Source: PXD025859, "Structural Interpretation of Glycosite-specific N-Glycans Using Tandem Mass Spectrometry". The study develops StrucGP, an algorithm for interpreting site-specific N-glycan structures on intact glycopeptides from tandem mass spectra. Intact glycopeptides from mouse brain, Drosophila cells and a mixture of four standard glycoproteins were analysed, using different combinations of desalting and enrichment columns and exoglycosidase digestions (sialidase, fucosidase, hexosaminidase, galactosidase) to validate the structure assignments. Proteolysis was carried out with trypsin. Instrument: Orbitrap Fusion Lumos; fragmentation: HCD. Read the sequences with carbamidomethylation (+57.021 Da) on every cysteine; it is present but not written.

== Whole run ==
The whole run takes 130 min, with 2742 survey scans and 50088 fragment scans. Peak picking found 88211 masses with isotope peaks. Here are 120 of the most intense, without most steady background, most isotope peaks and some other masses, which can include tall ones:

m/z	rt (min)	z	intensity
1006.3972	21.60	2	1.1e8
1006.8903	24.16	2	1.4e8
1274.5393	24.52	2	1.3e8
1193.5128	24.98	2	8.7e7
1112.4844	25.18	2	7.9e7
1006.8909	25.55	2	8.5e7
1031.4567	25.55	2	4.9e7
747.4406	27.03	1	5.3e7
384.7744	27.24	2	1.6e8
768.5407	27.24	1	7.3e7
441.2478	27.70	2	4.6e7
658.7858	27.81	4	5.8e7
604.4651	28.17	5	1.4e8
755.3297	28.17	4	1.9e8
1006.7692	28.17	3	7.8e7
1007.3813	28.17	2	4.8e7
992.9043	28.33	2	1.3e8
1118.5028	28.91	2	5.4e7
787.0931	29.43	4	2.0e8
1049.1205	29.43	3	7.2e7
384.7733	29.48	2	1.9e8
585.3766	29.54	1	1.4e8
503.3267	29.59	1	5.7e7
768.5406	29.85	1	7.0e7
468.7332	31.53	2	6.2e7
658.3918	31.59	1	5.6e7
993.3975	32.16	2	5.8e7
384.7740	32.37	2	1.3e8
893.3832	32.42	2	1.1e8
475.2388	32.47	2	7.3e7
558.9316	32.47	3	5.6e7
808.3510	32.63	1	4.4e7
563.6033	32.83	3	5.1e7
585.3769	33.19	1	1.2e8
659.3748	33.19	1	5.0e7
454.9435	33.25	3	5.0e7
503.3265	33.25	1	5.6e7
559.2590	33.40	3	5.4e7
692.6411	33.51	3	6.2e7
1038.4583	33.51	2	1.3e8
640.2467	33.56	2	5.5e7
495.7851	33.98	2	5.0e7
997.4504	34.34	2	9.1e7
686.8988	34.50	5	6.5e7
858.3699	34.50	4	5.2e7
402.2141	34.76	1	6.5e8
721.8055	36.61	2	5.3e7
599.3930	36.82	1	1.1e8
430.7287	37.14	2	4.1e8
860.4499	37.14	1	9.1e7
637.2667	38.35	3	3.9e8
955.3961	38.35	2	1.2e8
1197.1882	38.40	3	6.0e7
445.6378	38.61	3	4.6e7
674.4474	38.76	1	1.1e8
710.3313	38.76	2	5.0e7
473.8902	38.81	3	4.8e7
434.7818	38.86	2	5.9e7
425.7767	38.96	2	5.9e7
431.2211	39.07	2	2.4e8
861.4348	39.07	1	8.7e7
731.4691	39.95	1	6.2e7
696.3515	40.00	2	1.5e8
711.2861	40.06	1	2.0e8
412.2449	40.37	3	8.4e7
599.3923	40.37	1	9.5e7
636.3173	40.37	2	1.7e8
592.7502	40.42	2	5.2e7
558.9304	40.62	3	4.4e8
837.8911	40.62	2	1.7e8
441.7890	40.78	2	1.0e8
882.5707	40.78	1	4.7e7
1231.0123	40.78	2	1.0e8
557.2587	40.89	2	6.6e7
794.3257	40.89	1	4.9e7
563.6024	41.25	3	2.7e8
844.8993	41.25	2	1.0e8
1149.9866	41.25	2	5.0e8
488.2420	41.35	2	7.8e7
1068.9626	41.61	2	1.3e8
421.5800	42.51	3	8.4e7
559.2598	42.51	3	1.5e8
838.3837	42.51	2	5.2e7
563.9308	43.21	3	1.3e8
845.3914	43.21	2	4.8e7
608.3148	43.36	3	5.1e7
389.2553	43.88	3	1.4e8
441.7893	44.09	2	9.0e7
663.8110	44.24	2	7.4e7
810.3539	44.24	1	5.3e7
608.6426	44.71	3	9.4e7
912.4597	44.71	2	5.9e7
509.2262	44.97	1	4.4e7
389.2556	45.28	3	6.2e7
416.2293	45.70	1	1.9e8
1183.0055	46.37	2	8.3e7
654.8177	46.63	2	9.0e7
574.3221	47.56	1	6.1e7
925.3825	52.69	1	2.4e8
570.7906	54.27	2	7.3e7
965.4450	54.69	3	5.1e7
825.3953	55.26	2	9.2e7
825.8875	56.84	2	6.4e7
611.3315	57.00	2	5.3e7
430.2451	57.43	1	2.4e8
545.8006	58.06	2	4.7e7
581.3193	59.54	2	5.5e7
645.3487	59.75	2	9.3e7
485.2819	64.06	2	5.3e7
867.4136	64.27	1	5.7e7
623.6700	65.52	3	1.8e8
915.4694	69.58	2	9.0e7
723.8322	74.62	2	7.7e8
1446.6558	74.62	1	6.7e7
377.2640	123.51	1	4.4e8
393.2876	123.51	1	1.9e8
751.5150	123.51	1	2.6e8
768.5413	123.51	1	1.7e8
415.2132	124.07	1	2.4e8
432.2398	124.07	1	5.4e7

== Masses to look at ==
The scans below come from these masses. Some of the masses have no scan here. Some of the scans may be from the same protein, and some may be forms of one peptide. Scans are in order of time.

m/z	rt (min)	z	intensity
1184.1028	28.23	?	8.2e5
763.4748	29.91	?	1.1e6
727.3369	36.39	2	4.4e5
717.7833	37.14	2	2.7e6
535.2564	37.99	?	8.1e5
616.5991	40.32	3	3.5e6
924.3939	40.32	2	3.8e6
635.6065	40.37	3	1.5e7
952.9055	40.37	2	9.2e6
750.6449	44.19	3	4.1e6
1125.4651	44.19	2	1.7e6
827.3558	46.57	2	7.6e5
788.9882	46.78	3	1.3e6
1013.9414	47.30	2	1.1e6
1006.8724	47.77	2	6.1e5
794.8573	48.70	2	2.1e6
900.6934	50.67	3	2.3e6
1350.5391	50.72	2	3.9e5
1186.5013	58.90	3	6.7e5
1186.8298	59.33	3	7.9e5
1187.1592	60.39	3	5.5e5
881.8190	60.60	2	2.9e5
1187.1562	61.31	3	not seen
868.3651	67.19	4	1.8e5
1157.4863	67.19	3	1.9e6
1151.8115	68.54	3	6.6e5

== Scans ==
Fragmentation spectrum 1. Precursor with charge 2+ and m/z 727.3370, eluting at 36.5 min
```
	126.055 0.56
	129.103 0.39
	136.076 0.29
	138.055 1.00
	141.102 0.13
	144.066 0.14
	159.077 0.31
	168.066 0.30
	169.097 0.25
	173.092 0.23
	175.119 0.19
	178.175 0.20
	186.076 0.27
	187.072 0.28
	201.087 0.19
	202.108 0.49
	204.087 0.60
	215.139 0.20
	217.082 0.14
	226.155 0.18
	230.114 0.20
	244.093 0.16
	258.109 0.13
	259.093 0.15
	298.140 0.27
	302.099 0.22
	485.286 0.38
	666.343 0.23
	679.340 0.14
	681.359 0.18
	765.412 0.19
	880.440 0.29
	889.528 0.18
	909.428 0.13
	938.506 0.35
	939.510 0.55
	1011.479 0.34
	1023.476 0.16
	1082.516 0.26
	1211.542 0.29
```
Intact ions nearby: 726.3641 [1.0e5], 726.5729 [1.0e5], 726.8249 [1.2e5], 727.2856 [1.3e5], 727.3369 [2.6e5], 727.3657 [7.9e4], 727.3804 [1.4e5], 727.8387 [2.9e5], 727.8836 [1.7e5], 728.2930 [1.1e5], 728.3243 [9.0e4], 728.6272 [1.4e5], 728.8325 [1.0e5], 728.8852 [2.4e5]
Peak labels: 175.119 y1, 666.343 y6, 765.412 y7, 880.440 y8, 1011.479 y9, 1082.516 y10
Best hit: GGQEAMDVTTTSTR
Certainty: almost certain
From: Eukaryotic translation initiation factor 3 subunit I (Eif3i, Q9QZD9)

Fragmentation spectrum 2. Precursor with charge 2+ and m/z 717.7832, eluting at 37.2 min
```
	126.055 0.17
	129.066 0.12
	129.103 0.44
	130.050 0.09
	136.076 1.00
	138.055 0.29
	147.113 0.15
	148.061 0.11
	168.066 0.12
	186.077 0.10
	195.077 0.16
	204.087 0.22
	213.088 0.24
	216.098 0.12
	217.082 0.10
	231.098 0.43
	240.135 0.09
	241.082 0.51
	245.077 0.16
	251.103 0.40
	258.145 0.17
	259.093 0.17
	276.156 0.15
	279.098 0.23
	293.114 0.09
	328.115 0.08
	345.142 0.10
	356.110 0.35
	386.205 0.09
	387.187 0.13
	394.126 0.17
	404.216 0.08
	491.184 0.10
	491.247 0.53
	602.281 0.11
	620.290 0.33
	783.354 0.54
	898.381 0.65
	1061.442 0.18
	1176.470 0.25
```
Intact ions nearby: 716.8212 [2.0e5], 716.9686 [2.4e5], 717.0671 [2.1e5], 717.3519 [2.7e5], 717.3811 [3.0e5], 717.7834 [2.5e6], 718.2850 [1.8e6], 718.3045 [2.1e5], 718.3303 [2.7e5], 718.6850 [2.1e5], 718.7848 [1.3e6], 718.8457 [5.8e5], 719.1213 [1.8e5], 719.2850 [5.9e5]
Peak labels: 129.103 y1-H2O, 136.076 Y immonium, 147.113 y1, 216.098 int. SQ, 217.082 int. ES, 231.098 a2, 241.082 b2-H2O, 245.077 int. ED, 251.103 int. DY-CO, 258.145 y2-H2O, 259.093 b2, 276.156 y2, 279.098 int. DY, 293.114 int. YE, 345.142 int. ESQ, 356.110 b3-H2O, 386.205 y3-H2O, 387.187 y3-NH3, 394.126 int. DYD, 404.216 y3, 491.247 y4, 602.281 y5-H2O, 620.290 y5, 783.354 y6, 898.381 y7, 1061.442 y8, 1176.470 y9
Best hit: EEDYDYESQEK
Certainty: almost certain
From: Microtubule-associated protein 1B (Map1b, P14873)

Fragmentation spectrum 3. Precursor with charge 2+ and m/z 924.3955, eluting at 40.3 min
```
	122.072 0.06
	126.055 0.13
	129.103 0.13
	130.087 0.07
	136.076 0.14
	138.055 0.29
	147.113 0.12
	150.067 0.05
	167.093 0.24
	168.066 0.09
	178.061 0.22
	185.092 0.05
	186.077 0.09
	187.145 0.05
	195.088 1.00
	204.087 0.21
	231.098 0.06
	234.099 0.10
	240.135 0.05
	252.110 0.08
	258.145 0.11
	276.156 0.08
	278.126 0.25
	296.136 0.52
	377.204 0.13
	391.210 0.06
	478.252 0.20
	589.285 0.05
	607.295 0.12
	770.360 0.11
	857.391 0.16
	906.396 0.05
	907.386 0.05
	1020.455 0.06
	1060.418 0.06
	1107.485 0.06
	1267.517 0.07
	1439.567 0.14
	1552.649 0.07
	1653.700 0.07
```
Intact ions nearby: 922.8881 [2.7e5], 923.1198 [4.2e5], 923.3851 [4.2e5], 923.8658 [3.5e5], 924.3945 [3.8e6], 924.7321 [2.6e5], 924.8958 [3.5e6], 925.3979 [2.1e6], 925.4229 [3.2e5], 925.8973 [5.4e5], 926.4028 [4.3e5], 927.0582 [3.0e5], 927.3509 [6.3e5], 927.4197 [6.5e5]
Peak labels: 129.103 y1-H2O, 130.087 y1-NH3, 136.076 Y immonium, 147.113 y1, 167.093 a2, 195.088 b2, 231.098 int. ET, 258.145 y2-H2O, 276.156 y2, 278.126 b3-H2O, 296.136 b3, 377.204 y3, 391.210 b4-H2O, 478.252 y4, 589.285 y5-H2O, 607.295 y5, 770.360 y6, 857.391 y7, 1020.455 y8, 1060.418 b10-H2O, 1107.485 y9, 1267.517 y10, 1439.567 y12, 1552.649 y13, 1653.700 y14
Best hit: GHTLGDCSYSYETTEK
Certainty: almost certain
From: Microtubule-associated protein 1B (Map1b, P14873)

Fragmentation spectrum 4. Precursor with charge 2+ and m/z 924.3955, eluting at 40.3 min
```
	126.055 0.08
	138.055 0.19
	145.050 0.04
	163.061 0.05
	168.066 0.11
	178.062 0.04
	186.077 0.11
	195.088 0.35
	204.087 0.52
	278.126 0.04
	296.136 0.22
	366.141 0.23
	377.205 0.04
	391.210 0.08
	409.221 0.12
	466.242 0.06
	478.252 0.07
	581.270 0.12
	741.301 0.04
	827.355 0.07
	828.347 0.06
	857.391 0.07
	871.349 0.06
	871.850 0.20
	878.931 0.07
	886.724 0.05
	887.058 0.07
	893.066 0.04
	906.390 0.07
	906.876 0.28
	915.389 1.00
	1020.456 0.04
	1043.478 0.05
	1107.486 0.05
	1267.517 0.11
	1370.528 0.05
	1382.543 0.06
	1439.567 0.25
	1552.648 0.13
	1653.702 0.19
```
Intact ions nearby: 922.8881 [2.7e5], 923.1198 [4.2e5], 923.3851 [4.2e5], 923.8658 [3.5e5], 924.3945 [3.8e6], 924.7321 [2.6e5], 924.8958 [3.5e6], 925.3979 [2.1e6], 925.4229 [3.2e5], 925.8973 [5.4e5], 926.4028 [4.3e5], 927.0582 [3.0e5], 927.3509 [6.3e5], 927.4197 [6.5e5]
The same precursor as scan 3 and at about the same time. Recurring here: that scan's y4, y7, y8, y9, y10, y12, y13 and y14.
Peak labels: 195.088 b2, 278.126 b3-H2O, 296.136 b3, 377.205 y3, 391.210 b4-H2O, 409.221 b4, 466.242 b5, 478.252 y4, 581.270 b6, 741.301 b7, 827.355 y14++, 857.391 y7, 915.389 precursor-H2O++, 1020.456 y8, 1107.486 y9, 1267.517 y10, 1370.528 b12, 1382.543 y11, 1439.567 y12, 1552.648 y13, 1653.702 y14
Best hit: GHTLGDCSYSYETTEK
Certainty: almost certain
From: Microtubule-associated protein 1B (Map1b, P14873)

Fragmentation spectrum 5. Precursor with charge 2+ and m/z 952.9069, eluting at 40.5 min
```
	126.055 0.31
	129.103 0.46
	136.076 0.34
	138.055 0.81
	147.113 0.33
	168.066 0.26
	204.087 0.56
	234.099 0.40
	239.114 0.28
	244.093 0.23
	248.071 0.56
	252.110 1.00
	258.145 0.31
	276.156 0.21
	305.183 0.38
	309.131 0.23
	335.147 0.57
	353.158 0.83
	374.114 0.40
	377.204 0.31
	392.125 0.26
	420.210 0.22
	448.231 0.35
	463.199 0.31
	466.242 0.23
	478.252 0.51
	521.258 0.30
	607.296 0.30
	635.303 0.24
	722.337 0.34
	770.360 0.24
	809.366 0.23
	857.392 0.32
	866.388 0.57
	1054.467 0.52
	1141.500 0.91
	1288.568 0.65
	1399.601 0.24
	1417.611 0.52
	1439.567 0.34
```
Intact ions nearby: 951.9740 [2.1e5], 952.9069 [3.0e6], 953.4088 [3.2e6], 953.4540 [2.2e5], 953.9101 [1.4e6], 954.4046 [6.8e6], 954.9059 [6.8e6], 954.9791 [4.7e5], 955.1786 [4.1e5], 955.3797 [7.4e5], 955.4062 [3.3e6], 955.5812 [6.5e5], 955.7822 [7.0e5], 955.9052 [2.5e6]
Relative to scan 3, the neutral mass is about 57.02 Da heavier. The peaks in common include that scan's y1, y2, y3, y4, y5, y6, y7 and y12. Moved by the same mass: that scan's b2 to 252.110 (b3 here), b3 to 353.158 (b4 here).
Peak labels: 129.103 y1-H2O, 136.076 Y immonium, 147.113 y1, 234.099 b3-H2O, 239.114 int. HT, 248.071 int. CS, 252.110 b3, 258.145 y2-H2O, 276.156 y2, 335.147 b4-H2O, 353.158 b4, 377.204 y3, 448.231 b5-H2O, 466.242 b5, 478.252 y4, 607.296 y5, 770.360 y6, 857.392 y7, 1439.567 y12
Best hit: GGHTLGDCSYSYETTEK
Certainty: almost certain
From: Microtubule-associated protein 1B (Map1b, P14873)

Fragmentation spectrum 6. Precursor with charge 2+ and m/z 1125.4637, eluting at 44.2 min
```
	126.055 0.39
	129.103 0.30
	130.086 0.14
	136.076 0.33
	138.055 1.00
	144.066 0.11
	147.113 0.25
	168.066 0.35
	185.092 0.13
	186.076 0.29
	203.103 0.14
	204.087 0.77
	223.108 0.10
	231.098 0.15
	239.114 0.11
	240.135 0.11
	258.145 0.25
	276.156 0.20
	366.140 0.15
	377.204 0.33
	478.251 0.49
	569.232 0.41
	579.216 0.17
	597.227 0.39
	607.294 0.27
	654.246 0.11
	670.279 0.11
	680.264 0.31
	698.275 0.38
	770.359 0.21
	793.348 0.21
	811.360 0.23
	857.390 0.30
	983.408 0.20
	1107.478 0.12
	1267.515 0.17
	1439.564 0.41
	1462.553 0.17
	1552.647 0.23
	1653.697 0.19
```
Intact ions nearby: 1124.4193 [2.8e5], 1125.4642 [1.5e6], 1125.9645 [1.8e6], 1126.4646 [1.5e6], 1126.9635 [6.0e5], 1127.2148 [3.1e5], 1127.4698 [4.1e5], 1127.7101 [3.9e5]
Against scan 5, this peptide measures about 345.11 Da heavier. The peaks in common include scan 5's y1, y2, y3, y4, y5, y6, y7 and y12. Shifted by that mass: scan 5's b3 to 597.227 (b6 here), b4 to 698.275 (b7 here), b5 to 811.360 (b8 here).
Peak labels: 129.103 y1-H2O, 130.086 y1-NH3, 136.076 Y immonium, 147.113 y1, 203.103 a2, 231.098 b2, 239.114 int. HT, 258.145 y2-H2O, 276.156 y2, 377.204 y3, 478.251 y4, 569.232 a6, 579.216 b6-H2O, 597.227 b6, 607.294 y5, 670.279 a7, 680.264 b7-H2O, 698.275 b7, 770.359 y6, 793.348 b8-H2O, 811.360 b8, 857.390 y7, 983.408 b10, 1107.478 y9, 1267.515 y10, 1439.564 y12, 1462.553 b14-H2O, 1552.647 y13, 1653.697 y14
Best hit: TEDGGHTLGDCSYSYETTEK
Certainty: almost certain
From: Microtubule-associated protein 1B (Map1b, P14873)

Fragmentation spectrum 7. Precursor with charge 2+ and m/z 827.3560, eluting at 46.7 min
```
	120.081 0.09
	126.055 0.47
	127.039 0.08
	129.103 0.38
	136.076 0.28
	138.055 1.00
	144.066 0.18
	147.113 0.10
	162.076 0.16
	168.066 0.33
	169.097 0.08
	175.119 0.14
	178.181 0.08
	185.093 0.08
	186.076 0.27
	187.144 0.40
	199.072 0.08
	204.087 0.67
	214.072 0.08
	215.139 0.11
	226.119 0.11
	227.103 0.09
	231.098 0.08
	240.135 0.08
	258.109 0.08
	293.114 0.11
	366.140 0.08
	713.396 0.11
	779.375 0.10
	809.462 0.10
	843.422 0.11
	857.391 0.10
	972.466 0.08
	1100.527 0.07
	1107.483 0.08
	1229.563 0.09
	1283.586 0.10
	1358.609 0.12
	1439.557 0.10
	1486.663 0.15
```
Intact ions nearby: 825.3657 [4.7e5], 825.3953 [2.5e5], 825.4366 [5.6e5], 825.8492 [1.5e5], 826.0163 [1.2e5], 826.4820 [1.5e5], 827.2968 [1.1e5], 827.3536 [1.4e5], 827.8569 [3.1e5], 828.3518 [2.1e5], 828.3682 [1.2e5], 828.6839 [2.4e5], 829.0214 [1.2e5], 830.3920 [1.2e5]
Relative to scan 3, this peptide measures about 194.08 Da lighter. Recurring here: that scan's y1, y7, y9 and y12.
Peak labels: 129.103 y1-H2O, 136.076 Y immonium, 147.113 y1, 187.144 a2, 215.139 b2, 857.391 y7, 1107.483 y9, 1439.557 y12
Best hit: TLGDCSYSYETTEK
Certainty: more likely than not
From: Microtubule-associated protein 1B (Map1b, P14873), if the peptide is right

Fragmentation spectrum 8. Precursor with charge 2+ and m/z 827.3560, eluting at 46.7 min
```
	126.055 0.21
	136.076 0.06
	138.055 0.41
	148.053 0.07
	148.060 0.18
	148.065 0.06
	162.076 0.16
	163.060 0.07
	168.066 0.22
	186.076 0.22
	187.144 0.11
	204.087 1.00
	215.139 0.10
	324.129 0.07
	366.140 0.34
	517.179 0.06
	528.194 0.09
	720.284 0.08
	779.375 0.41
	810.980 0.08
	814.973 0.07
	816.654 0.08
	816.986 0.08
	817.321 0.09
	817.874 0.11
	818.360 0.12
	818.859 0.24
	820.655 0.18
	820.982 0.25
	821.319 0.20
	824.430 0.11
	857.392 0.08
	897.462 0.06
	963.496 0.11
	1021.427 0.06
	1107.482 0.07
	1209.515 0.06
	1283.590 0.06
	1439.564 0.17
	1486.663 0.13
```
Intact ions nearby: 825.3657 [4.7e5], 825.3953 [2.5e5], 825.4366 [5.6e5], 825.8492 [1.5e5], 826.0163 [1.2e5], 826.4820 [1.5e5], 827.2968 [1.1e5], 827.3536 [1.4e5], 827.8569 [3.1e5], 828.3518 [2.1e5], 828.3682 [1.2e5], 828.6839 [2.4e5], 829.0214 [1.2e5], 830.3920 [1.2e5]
Relative to scan 3, the neutral mass is about 194.08 Da lighter. Recurring here: scan 3's y7, y9 and y12.
Peak labels: 136.076 Y immonium, 187.144 a2, 215.139 b2, 720.284 y12++, 857.392 y7, 1107.482 y9, 1439.564 y12
Best hit: TLGDCSYSYETTEK
Certainty: about even
From: Microtubule-associated protein 1B (Map1b, P14873), if the peptide is right

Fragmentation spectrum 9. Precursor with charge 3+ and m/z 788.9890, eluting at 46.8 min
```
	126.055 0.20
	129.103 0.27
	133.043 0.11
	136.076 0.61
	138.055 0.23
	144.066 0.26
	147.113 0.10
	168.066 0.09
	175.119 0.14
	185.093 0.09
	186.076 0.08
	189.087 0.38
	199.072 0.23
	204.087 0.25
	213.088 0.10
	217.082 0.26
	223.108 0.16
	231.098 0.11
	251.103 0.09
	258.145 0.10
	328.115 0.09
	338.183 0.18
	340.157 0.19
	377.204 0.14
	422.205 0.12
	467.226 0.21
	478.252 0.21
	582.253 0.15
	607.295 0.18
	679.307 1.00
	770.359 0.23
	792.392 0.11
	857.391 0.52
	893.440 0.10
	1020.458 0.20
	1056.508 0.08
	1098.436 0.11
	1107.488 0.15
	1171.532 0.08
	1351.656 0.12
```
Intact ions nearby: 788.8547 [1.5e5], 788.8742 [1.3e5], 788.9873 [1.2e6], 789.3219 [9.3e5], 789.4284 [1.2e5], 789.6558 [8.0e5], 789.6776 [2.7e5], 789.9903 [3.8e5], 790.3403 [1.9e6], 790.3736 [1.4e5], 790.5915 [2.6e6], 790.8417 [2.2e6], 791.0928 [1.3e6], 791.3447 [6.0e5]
Against scan 6, this peptide measures about 115.03 Da heavier. The peaks in common include scan 6's y1, y3, y4, y5, y6, y7 and y9. Shifted by that mass: that scan's b10 to 1098.436 (b11 here).
Peak labels: 129.103 y1-H2O, 133.043 C(cam) immonium, 136.076 Y immonium, 147.113 y1, 189.087 a2, 199.072 b2-H2O, 213.088 int. TE-H2O, 217.082 b2, 223.108 int. SY-CO, 231.098 int. TE, 251.103 int. SY, 258.145 y2-H2O, 328.115 b3-H2O, 377.204 y3, 478.252 y4, 607.295 y5, 770.359 y6, 857.391 y7, 1020.458 y8, 1098.436 b11, 1107.488 y9
Best hit: DTEDGGHTLGDCSYSYETTEK
Certainty: almost certain
From: Microtubule-associated protein 1B (Map1b, P14873)

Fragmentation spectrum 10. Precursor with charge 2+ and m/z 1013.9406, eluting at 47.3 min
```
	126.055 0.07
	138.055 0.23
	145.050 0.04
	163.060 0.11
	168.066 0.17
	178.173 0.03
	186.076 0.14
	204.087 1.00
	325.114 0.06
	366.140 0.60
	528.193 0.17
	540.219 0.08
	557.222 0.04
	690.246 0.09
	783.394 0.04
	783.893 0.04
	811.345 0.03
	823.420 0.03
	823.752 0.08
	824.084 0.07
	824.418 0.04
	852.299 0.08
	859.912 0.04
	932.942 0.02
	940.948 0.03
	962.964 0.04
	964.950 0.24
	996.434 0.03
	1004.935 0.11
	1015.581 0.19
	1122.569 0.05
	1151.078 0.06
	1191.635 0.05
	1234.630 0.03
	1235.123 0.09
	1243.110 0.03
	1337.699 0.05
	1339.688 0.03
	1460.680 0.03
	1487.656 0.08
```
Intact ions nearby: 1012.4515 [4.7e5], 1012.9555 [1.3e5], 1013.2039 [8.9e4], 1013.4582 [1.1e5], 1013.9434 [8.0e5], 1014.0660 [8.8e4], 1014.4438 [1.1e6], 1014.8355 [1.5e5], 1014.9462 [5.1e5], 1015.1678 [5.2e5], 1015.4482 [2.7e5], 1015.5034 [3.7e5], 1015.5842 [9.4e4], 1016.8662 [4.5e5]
Peak labels: 540.219 b4, 964.950 precursor-H3PO4++, 1004.935 precursor-H2O++, 1487.656 y13
Best hit: T[Phospho]TRTPEEGGYSYEISEK
Certainty: less likely
Alternatives: TTRT[Phospho]PEEGGYSYEISEK - less likely; TT[Phospho]RTPEEGGYSYEISEK - less likely
The site of the modification is ambiguous.
From: Microtubule-associated protein 1B (Map1b, P14873), if the peptide is right

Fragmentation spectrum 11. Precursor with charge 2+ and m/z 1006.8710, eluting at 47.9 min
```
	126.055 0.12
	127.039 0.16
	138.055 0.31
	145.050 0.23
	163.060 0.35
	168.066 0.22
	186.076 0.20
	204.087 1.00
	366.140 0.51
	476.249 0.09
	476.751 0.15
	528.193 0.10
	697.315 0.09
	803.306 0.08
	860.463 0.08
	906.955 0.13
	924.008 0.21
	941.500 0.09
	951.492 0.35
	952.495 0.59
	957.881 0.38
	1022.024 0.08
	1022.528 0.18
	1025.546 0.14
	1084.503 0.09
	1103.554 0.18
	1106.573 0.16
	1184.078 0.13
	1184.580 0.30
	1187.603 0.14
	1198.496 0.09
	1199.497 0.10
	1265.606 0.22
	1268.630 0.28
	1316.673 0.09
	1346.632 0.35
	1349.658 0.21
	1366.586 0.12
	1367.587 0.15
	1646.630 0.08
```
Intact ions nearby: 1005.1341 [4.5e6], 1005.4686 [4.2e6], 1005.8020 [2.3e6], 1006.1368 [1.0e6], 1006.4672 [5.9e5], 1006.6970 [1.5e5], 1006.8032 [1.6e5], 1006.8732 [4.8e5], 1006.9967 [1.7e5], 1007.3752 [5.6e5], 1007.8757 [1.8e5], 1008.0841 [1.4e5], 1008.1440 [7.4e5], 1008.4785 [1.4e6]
Peak labels: 957.881 precursor-H3PO4++
Best hit: AAGSPDEEDYDYES[Phospho]QEK
Certainty: less likely
Alternatives: AAGS[Phospho]PDEEDYDYESQEK - less likely
The site of the modification is ambiguous.
From: Microtubule-associated protein 1B (Map1b, P14873), if the peptide is right

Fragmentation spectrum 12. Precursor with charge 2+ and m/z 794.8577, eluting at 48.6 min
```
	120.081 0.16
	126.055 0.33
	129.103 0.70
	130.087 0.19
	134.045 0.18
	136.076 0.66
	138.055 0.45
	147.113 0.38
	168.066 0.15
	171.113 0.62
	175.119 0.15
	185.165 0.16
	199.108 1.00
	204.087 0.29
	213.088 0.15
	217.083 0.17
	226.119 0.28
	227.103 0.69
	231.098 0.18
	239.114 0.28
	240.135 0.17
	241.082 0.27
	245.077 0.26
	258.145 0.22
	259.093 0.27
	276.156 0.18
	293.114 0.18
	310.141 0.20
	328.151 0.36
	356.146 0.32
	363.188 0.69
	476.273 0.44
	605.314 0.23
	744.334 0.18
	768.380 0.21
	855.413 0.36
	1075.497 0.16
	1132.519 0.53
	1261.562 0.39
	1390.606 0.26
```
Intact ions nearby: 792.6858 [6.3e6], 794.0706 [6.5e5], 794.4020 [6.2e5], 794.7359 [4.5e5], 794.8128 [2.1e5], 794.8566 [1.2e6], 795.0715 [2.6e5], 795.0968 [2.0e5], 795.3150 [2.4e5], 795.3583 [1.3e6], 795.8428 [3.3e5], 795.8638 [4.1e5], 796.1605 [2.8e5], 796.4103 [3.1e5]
Peak labels: 129.103 y1-H2O, 130.087 y1-NH3, 136.076 Y immonium, 147.113 y1, 171.113 a2, 199.108 b2, 217.083 int. SE, 227.103 int. PE, 231.098 int. EE-CO, 241.082 int. EE-H2O, 258.145 y2-H2O, 259.093 int. EE, 276.156 y2, 293.114 int. YE, 310.141 b3-H2O, 328.151 b3, 356.146 int. PEE, 363.188 y3, 476.273 y4, 605.314 y5, 744.334 y13++, 768.380 y6, 855.413 y7, 1075.497 y9, 1132.519 y10, 1261.562 y11, 1390.606 y12
Best hit: TPEEGGYSYEISEK
Certainty: almost certain
From: Microtubule-associated protein 1B (Map1b, P14873)

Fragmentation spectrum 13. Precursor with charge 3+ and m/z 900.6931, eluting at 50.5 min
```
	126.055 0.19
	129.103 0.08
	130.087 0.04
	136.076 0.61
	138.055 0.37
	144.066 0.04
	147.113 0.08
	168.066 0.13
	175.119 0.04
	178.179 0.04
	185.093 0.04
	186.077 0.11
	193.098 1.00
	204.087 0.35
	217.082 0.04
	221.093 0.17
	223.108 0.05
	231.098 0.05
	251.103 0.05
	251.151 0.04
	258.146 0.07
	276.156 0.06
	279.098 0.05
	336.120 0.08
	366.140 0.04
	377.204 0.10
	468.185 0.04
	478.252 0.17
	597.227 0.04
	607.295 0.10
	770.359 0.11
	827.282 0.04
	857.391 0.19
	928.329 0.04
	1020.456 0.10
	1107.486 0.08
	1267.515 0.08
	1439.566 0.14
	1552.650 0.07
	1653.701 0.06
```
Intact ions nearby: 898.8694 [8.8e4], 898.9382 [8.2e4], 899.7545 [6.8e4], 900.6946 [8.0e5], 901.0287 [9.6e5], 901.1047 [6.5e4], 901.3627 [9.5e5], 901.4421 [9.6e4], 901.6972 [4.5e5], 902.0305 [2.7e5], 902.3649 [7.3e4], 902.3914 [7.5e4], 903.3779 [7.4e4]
Compared with scan 9, the neutral mass is about 335.11 Da heavier. The peaks in common include scan 9's y1, y3, y4, y5, y6, y7, y8 and y9.
Peak labels: 129.103 y1-H2O, 130.087 y1-NH3, 136.076 Y immonium, 147.113 y1, 193.098 a2, 217.082 int. DT, 221.093 b2, 223.108 int. SY-CO, 231.098 int. TE, 251.103 int. SY, 258.146 y2-H2O, 276.156 y2, 279.098 int. YD, 336.120 b3, 377.204 y3, 478.252 y4, 607.295 y5, 770.359 y6, 857.391 y7, 1020.456 y8, 1107.486 y9, 1267.515 y10, 1439.566 y12, 1552.650 y13, 1653.701 y14
Best hit: GYDDTEDGGHTLGDCSYSYETTEK
Certainty: almost certain
From: Microtubule-associated protein 1B (Map1b, P14873)

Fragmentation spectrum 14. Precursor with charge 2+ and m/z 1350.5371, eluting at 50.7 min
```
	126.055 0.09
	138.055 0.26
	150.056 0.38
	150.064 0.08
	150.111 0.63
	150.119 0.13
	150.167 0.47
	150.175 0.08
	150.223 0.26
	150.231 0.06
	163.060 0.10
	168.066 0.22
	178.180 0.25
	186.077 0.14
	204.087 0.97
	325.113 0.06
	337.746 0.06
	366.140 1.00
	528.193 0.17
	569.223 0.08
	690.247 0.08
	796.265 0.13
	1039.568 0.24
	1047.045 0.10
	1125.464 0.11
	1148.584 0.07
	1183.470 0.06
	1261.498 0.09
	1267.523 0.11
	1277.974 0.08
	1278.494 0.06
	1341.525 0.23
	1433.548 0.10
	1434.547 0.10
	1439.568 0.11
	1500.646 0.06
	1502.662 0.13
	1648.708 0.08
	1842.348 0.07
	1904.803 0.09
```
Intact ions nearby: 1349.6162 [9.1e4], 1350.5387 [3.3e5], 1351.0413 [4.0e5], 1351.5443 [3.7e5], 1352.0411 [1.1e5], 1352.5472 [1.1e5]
Compared with scan 6, this peptide measures about 450.15 Da heavier. Recurring here: scan 6's y10 and y12. Shifted by that mass: that scan's b8 to 1261.498 (b12 here), b10 to 1433.548 (b14 here).
Peak labels: 796.265 b7, 1125.464 y20++, 1261.498 b12, 1267.523 y10, 1341.525 precursor-H2O++, 1433.548 b14, 1434.547 b14 isotope, 1439.568 y12, 1904.803 y17
Best hit: GYDDTEDGGHTLGDCSYSYETTEK
Certainty: about even
From: Microtubule-associated protein 1B (Map1b, P14873), if the peptide is right

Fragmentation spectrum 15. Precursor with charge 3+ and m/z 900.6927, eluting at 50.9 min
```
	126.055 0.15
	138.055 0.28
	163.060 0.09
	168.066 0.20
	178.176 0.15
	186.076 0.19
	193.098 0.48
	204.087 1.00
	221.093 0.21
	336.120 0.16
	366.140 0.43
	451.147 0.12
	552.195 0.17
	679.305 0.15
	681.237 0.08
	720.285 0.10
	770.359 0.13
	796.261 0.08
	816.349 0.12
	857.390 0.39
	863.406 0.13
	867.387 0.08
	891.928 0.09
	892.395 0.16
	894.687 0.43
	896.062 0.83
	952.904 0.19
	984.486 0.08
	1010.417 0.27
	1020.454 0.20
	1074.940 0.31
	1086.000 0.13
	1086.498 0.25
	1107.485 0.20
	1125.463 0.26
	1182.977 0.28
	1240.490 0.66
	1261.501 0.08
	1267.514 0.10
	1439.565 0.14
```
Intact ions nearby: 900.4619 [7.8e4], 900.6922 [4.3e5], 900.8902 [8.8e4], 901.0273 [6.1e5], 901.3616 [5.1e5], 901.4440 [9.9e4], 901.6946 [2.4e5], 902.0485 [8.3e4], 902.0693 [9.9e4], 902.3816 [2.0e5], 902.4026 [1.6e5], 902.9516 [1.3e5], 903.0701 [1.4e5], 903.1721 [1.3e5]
Same precursor as scan 13 and at about the same time. Shared peaks include scan 13's b2, b3, y6, y7, y8, y9, y10 and y12.
Peak labels: 193.098 a2, 221.093 b2, 336.120 b3, 451.147 b4, 552.195 b5, 681.237 b6, 720.285 y12++, 770.359 y6, 796.261 b7, 857.390 y7, 894.687 precursor-H2O+++, 952.904 y17++, 1010.417 y18++, 1020.454 y8, 1074.940 y19++, 1107.485 y9, 1125.463 y20++, 1182.977 y21++, 1240.490 y22++, 1261.501 b12, 1267.514 y10, 1439.565 y12
Best hit: GYDDTEDGGHTLGDCSYSYETTEK
Certainty: almost certain
From: Microtubule-associated protein 1B (Map1b, P14873)

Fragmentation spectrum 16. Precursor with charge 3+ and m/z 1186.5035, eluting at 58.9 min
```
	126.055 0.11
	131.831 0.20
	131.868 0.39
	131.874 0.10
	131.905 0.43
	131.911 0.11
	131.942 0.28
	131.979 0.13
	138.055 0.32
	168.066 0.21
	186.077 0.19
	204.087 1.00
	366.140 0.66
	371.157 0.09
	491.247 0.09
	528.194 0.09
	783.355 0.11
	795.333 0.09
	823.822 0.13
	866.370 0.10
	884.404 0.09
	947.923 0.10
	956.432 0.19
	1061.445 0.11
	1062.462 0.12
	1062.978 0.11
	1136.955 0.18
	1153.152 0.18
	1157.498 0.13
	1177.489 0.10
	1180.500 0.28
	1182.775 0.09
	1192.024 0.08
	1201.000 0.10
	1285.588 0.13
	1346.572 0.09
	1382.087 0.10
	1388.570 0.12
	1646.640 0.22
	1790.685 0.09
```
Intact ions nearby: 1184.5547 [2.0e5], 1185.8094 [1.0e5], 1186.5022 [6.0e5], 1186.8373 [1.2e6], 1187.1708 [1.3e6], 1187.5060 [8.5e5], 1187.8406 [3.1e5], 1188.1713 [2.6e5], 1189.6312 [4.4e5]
Against scan 2, this peptide measures about 2122.94 Da heavier. Recurring here: that scan's y4, y6 and y8.
Peak labels: 371.157 b4, 491.247 y4, 783.355 y6, 795.333 b7, 823.822 y13++, 866.370 b8, 884.404 b16++, 947.923 b18-NH3++, 956.432 b18++, 1061.445 y8, 1136.955 y20++, 1157.498 b10, 1180.500 precursor-H2O+++, 1201.000 y21++, 1285.588 b11, 1346.572 y23++, 1382.087 y24++, 1646.640 y13, 1790.685 y15
Best hit: TPGDFNYAYQKPENAAGSPDEEDYDYESQEK
Certainty: highly likely
From: Microtubule-associated protein 1B (Map1b, P14873)

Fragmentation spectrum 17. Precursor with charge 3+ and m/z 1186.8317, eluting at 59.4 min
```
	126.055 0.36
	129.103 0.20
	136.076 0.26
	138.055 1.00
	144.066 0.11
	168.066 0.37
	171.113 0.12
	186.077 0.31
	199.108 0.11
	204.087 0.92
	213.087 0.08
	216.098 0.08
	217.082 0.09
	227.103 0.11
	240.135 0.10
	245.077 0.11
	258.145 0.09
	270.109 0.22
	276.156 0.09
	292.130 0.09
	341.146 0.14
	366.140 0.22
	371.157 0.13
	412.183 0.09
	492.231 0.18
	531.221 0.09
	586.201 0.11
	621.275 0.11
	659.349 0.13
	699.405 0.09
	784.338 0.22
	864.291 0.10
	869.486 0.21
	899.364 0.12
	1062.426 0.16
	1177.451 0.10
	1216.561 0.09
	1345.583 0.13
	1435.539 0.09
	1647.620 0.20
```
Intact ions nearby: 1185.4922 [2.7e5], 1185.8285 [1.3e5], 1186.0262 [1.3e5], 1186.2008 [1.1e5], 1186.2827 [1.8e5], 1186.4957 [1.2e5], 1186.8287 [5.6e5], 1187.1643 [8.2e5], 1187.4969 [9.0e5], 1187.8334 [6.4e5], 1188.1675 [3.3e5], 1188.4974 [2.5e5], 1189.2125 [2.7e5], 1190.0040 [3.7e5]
Against scan 16, this peptide measures about 0.98 Da heavier. Recurring here: that scan's b4. Moved by the same mass: that scan's y4 to 492.231, y6 to 784.338, y8 to 1062.426, y13 to 1647.620.
Peak labels: 129.103 y1-H2O, 136.076 Y immonium, 171.113 a2, 199.108 b2, 216.098 int. AGS, 258.145 y2-H2O, 270.109 int. PGD, 276.156 y2, 341.146 int. PEN, 371.157 b4, 412.183 int. PENA, 492.231 y4, 531.221 int. PGDFN, 586.201 int. PDEED, 621.275 y5, 784.338 y6, 899.364 y7, 1062.426 y8, 1177.451 y9, 1435.539 y11, 1647.620 y13
Best hit: TPGDFNYAYQKPENAAGSPDEEDYDYESQ[Deamidated]EK
Certainty: highly likely
From: Microtubule-associated protein 1B (Map1b, P14873)

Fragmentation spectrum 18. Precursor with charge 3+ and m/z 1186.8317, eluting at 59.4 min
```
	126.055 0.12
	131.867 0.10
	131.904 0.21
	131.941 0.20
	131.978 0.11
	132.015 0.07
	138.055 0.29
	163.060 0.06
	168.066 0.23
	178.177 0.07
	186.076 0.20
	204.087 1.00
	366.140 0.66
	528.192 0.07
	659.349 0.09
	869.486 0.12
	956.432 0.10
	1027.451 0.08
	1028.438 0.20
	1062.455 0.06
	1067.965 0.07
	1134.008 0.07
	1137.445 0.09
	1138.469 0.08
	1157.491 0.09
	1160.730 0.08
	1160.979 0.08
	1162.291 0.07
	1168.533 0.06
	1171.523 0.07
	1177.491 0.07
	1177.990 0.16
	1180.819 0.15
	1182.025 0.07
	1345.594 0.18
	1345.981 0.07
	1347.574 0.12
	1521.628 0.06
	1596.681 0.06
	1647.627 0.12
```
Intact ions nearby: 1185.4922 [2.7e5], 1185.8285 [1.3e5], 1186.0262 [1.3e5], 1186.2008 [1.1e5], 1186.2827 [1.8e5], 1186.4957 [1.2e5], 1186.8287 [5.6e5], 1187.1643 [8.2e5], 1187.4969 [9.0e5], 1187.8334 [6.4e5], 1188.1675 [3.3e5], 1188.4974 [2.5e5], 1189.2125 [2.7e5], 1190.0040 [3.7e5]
Peak labels: 956.432 b18++, 1062.455 b20++, 1137.445 y20++, 1157.491 b10, 1180.819 precursor-H2O+++, 1647.627 y13
Best hit: TPGDFNYAYQKPENAAGSPDEEDYDYESQ[Deamidated]EK
Certainty: less likely
From: Microtubule-associated protein 1B (Map1b, P14873), if the peptide is right

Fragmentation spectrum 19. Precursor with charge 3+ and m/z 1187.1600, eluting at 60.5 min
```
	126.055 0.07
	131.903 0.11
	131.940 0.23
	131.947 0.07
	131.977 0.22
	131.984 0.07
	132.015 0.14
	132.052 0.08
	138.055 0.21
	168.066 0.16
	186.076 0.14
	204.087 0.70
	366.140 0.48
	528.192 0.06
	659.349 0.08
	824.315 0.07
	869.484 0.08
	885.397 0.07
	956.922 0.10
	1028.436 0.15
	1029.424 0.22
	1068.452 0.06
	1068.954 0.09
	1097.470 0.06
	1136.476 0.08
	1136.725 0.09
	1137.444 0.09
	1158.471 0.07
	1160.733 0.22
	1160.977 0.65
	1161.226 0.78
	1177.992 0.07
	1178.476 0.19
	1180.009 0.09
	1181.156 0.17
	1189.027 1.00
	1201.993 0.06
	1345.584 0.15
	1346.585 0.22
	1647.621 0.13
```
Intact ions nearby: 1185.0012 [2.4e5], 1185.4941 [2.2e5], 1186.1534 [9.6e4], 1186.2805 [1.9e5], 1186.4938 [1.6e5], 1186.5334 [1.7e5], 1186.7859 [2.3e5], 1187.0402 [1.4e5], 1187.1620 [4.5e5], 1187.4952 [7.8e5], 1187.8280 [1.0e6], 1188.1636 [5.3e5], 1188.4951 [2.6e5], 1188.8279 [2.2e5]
Peak labels: 824.315 y13++, 956.922 b18++, 1029.424 b9, 1137.444 y20++, 1158.471 b10, 1181.156 precursor-H2O+++, 1647.621 y13
Best hit: TPGDFNYAYQ[Deamidated]KPENAAGSPDEEDYDYESQ[Deamidated]EK
Certainty: about even
Alternatives: TPGDFN[Deamidated]YAYQKPENAAGSPDEEDYDYESQ[Deamidated]EK - less likely
The site of the modification is ambiguous.
From: Microtubule-associated protein 1B (Map1b, P14873), if the peptide is right

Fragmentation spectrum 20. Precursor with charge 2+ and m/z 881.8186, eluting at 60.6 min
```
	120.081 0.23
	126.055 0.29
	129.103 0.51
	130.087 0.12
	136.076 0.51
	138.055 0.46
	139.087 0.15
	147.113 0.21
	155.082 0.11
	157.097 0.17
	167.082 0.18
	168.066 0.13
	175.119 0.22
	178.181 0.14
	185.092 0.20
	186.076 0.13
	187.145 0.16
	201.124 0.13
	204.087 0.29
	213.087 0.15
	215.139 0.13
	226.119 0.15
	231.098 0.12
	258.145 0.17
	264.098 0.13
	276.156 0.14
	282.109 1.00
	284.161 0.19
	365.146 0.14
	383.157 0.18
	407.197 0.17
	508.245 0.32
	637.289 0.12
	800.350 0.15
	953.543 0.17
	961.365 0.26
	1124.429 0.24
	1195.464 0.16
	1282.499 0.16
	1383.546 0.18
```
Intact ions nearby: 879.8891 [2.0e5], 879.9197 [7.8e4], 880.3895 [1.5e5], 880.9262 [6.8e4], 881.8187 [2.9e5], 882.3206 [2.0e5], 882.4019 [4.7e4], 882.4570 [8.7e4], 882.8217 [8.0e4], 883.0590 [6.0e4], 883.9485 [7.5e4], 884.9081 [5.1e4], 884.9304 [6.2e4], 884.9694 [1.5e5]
Peak labels: 129.103 y1-H2O, 130.087 y1-NH3, 136.076 Y immonium, 147.113 y1, 167.082 b2-H3PO4, 258.145 y2-H2O, 276.156 y2, 282.109 b3-H3PO4, 383.157 b4-H3PO4, 407.197 y3, 508.245 y4, 637.289 y5, 800.350 y6
Best hit: S[Phospho]PDTSAYCYETMEK with an M+1 precursor
Certainty: about even
Alternatives: SPDTS[Phospho]AYCYETMEK with an M+1 precursor - less likely; SPDT[Phospho]SAYCYETMEK with an M+1 precursor - less likely
The site of the modification is ambiguous.
From: Microtubule-associated protein 1B (Map1b, P14873)

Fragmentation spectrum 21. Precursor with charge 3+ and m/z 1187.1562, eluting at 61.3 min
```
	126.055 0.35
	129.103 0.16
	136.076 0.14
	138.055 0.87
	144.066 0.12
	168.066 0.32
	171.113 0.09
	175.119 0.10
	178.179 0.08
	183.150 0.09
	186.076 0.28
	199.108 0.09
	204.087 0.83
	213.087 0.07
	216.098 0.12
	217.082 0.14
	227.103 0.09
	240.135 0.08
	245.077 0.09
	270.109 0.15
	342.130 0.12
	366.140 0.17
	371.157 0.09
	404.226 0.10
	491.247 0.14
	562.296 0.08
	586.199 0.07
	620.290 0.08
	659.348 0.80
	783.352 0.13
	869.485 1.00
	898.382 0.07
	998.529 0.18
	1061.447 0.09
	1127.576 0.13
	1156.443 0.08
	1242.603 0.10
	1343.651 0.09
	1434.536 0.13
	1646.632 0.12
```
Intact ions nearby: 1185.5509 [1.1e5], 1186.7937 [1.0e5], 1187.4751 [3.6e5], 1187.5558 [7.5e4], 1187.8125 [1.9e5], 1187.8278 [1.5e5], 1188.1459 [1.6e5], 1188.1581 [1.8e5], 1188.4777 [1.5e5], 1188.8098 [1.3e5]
Peak labels: 129.103 y1-H2O, 136.076 Y immonium, 171.113 a2, 199.108 b2, 371.157 b4, 491.247 y4, 620.290 y5, 783.352 y6, 898.382 y7, 1061.447 y8, 1646.632 y13
Best hit: TPGDFNYAYQ[Deamidated]KPEN[Deamidated]AAGSPDEEDYDYESQEK
Certainty: less likely
Alternatives: TPGDFN[Deamidated]YAYQ[Deamidated]KPENAAGSPDEEDYDYESQEK - less likely; TPGDFN[Deamidated]YAYQKPEN[Deamidated]AAGSPDEEDYDYESQEK - less likely; TPGDFN[Deamidated]YAYQKPENAAGSPDEEDYDYESQEK with an M+1 precursor - less likely
From: Microtubule-associated protein 1B (Map1b, P14873), if the peptide is right

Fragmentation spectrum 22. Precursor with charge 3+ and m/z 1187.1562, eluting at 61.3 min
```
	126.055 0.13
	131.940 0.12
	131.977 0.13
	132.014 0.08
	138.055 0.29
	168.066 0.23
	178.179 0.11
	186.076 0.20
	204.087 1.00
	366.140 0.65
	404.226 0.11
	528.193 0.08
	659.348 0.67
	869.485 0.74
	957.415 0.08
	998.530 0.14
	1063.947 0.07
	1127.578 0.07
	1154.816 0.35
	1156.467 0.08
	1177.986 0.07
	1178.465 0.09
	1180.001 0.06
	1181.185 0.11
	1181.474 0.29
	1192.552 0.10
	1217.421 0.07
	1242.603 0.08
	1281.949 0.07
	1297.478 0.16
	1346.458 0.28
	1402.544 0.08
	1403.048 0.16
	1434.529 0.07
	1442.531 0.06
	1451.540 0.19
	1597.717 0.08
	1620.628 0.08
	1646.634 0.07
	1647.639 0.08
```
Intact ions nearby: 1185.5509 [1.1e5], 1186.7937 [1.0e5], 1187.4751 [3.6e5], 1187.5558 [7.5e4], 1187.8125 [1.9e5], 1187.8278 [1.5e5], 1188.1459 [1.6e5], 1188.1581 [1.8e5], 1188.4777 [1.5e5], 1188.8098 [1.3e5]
Peak labels: no ion series assigned
Best hit: no confident match

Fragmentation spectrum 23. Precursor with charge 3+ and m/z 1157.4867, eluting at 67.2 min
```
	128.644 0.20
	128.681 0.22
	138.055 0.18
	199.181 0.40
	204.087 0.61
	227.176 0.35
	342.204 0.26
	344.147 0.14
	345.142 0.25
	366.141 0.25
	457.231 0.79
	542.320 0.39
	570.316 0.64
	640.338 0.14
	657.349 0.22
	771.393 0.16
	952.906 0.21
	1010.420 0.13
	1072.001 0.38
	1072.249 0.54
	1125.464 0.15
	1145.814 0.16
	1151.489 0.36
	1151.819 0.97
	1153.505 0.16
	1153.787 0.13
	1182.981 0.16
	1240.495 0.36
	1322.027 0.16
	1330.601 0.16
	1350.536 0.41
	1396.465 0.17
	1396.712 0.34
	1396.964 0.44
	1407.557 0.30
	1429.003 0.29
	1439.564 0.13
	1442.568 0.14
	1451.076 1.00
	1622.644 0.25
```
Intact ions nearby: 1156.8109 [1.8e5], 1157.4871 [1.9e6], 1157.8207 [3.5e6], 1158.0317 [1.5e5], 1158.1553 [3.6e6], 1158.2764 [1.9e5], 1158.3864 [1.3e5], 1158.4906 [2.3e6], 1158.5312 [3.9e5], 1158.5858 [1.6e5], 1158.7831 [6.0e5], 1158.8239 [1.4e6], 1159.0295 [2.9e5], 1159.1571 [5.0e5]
Against scan 15, the neutral mass is about 770.38 Da heavier. Shared peaks include scan 15's y12, y17++, y18++, y20++, y21++ and y22++.
Peak labels: 199.181 a2, 227.176 b2, 342.204 b3, 344.147 int. LDD, 457.231 b4, 542.320 a5, 570.316 b5, 657.349 b6, 771.393 b7, 952.906 y17++, 1010.420 y18++, 1125.464 y20++, 1151.489 precursor-H2O+++, 1151.819 precursor-NH3+++, 1182.981 y21++, 1240.495 y22++, 1322.027 y23++, 1350.536 y24++, 1407.557 y25++, 1439.564 y12, 1442.568 y26-NH3++, 1451.076 y26++, 1622.644 y29++
Best hit: LLDDISNGYDDTEDGGHTLGDCSYSYETTEK
Certainty: highly likely
From: Microtubule-associated protein 1B (Map1b, P14873)

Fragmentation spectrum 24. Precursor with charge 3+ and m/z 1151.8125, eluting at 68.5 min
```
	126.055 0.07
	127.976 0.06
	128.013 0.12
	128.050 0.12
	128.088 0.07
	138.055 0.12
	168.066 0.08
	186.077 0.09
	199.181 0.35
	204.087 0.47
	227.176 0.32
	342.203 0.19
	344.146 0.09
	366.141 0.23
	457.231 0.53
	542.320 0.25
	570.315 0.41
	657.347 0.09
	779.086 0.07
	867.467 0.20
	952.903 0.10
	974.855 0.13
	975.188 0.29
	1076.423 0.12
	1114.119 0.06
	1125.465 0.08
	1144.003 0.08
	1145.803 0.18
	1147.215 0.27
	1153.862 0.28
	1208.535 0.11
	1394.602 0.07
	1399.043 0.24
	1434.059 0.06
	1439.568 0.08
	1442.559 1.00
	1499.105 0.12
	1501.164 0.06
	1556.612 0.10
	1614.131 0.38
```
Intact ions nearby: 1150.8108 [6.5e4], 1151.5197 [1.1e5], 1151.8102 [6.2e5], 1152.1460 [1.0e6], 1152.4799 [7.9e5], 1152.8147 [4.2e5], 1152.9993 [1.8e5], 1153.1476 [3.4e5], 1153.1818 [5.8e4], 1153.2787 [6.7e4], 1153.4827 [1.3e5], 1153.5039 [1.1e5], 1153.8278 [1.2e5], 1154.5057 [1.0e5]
Peak labels: 199.181 a2, 227.176 b2, 342.203 b3, 344.146 int. LDD, 457.231 b4, 542.320 a5, 570.315 b5, 657.347 b6, 952.903 y17++, 1076.423 y29+++, 1114.119 y30+++, 1125.465 y20++, 1145.803 precursor-H2O+++, 1399.043 y25++, 1439.568 y12, 1442.559 y26++, 1499.105 y27++, 1556.612 y28++, 1614.131 y29++
Best hit: LLDDISN[Ammonia-loss]GYDDTEDGGHTLGDCSYSYETTEK
Certainty: less likely
From: Microtubule-associated protein 1B (Map1b, P14873), if the peptide is right

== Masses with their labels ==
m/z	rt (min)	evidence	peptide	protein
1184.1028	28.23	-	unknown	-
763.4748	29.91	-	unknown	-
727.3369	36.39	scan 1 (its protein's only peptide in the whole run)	GGQEAMDVTTTSTR	Eif3i (rests on one peptide)
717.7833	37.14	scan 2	EEDYDYESQEK	Map1b
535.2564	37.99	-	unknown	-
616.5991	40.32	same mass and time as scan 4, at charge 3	GHTLGDCSYSYETTEK	Map1b
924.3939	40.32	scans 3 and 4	GHTLGDCSYSYETTEK	Map1b
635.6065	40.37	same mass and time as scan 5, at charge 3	GGHTLGDCSYSYETTEK	Map1b
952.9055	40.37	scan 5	GGHTLGDCSYSYETTEK	Map1b
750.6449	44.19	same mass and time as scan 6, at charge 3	TEDGGHTLGDCSYSYETTEK	Map1b
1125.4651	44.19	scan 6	TEDGGHTLGDCSYSYETTEK	Map1b
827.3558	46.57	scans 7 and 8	TLGDCSYSYETTEK (uncertain)	Map1b, if the peptide is right
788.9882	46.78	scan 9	DTEDGGHTLGDCSYSYETTEK	Map1b
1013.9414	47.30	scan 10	T[Phospho]TRTPEEGGYSYEISEK (only a guess)	Map1b, if the peptide is right
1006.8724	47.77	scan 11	AAGSPDEEDYDYES[Phospho]QEK (only a guess)	Map1b, if the peptide is right
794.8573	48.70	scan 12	TPEEGGYSYEISEK	Map1b
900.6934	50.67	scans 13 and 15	GYDDTEDGGHTLGDCSYSYETTEK	Map1b
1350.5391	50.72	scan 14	GYDDTEDGGHTLGDCSYSYETTEK (uncertain)	Map1b, if the peptide is right
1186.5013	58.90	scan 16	TPGDFNYAYQKPENAAGSPDEEDYDYESQEK	Map1b
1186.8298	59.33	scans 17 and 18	TPGDFNYAYQKPENAAGSPDEEDYDYESQ[Deamidated]EK	Map1b
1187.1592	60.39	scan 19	TPGDFNYAYQ[Deamidated]KPENAAGSPDEEDYDYESQ[Deamidated]EK (only a guess)	Map1b, if the peptide is right
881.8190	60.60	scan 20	S[Phospho]PDTSAYCYETMEK with an M+1 precursor (site uncertain)	Map1b
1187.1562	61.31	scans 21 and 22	TPGDFNYAYQ[Deamidated]KPEN[Deamidated]AAGSPDEEDYDYESQEK (only a guess)	Map1b, if the peptide is right
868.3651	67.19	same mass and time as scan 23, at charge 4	LLDDISNGYDDTEDGGHTLGDCSYSYETTEK	Map1b
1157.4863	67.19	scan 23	LLDDISNGYDDTEDGGHTLGDCSYSYETTEK	Map1b
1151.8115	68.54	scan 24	LLDDISN[Ammonia-loss]GYDDTEDGGHTLGDCSYSYETTEK (only a guess)	Map1b, if the peptide is right

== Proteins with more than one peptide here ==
- Scans 2, 3, 4, 5, 6, 9, 12, 13, 15, 16, 17, 20 and 23: 10 peptides of Microtubule-associated protein 1B (Map1b, P14873). These scans cover residues 1860-1890, 1945-1958, 1979-2009 and 2030-2043 of its 2464 residues. Scans 7, 8, 10, 11, 14, 18, 19, 21 and 24 may belong here too.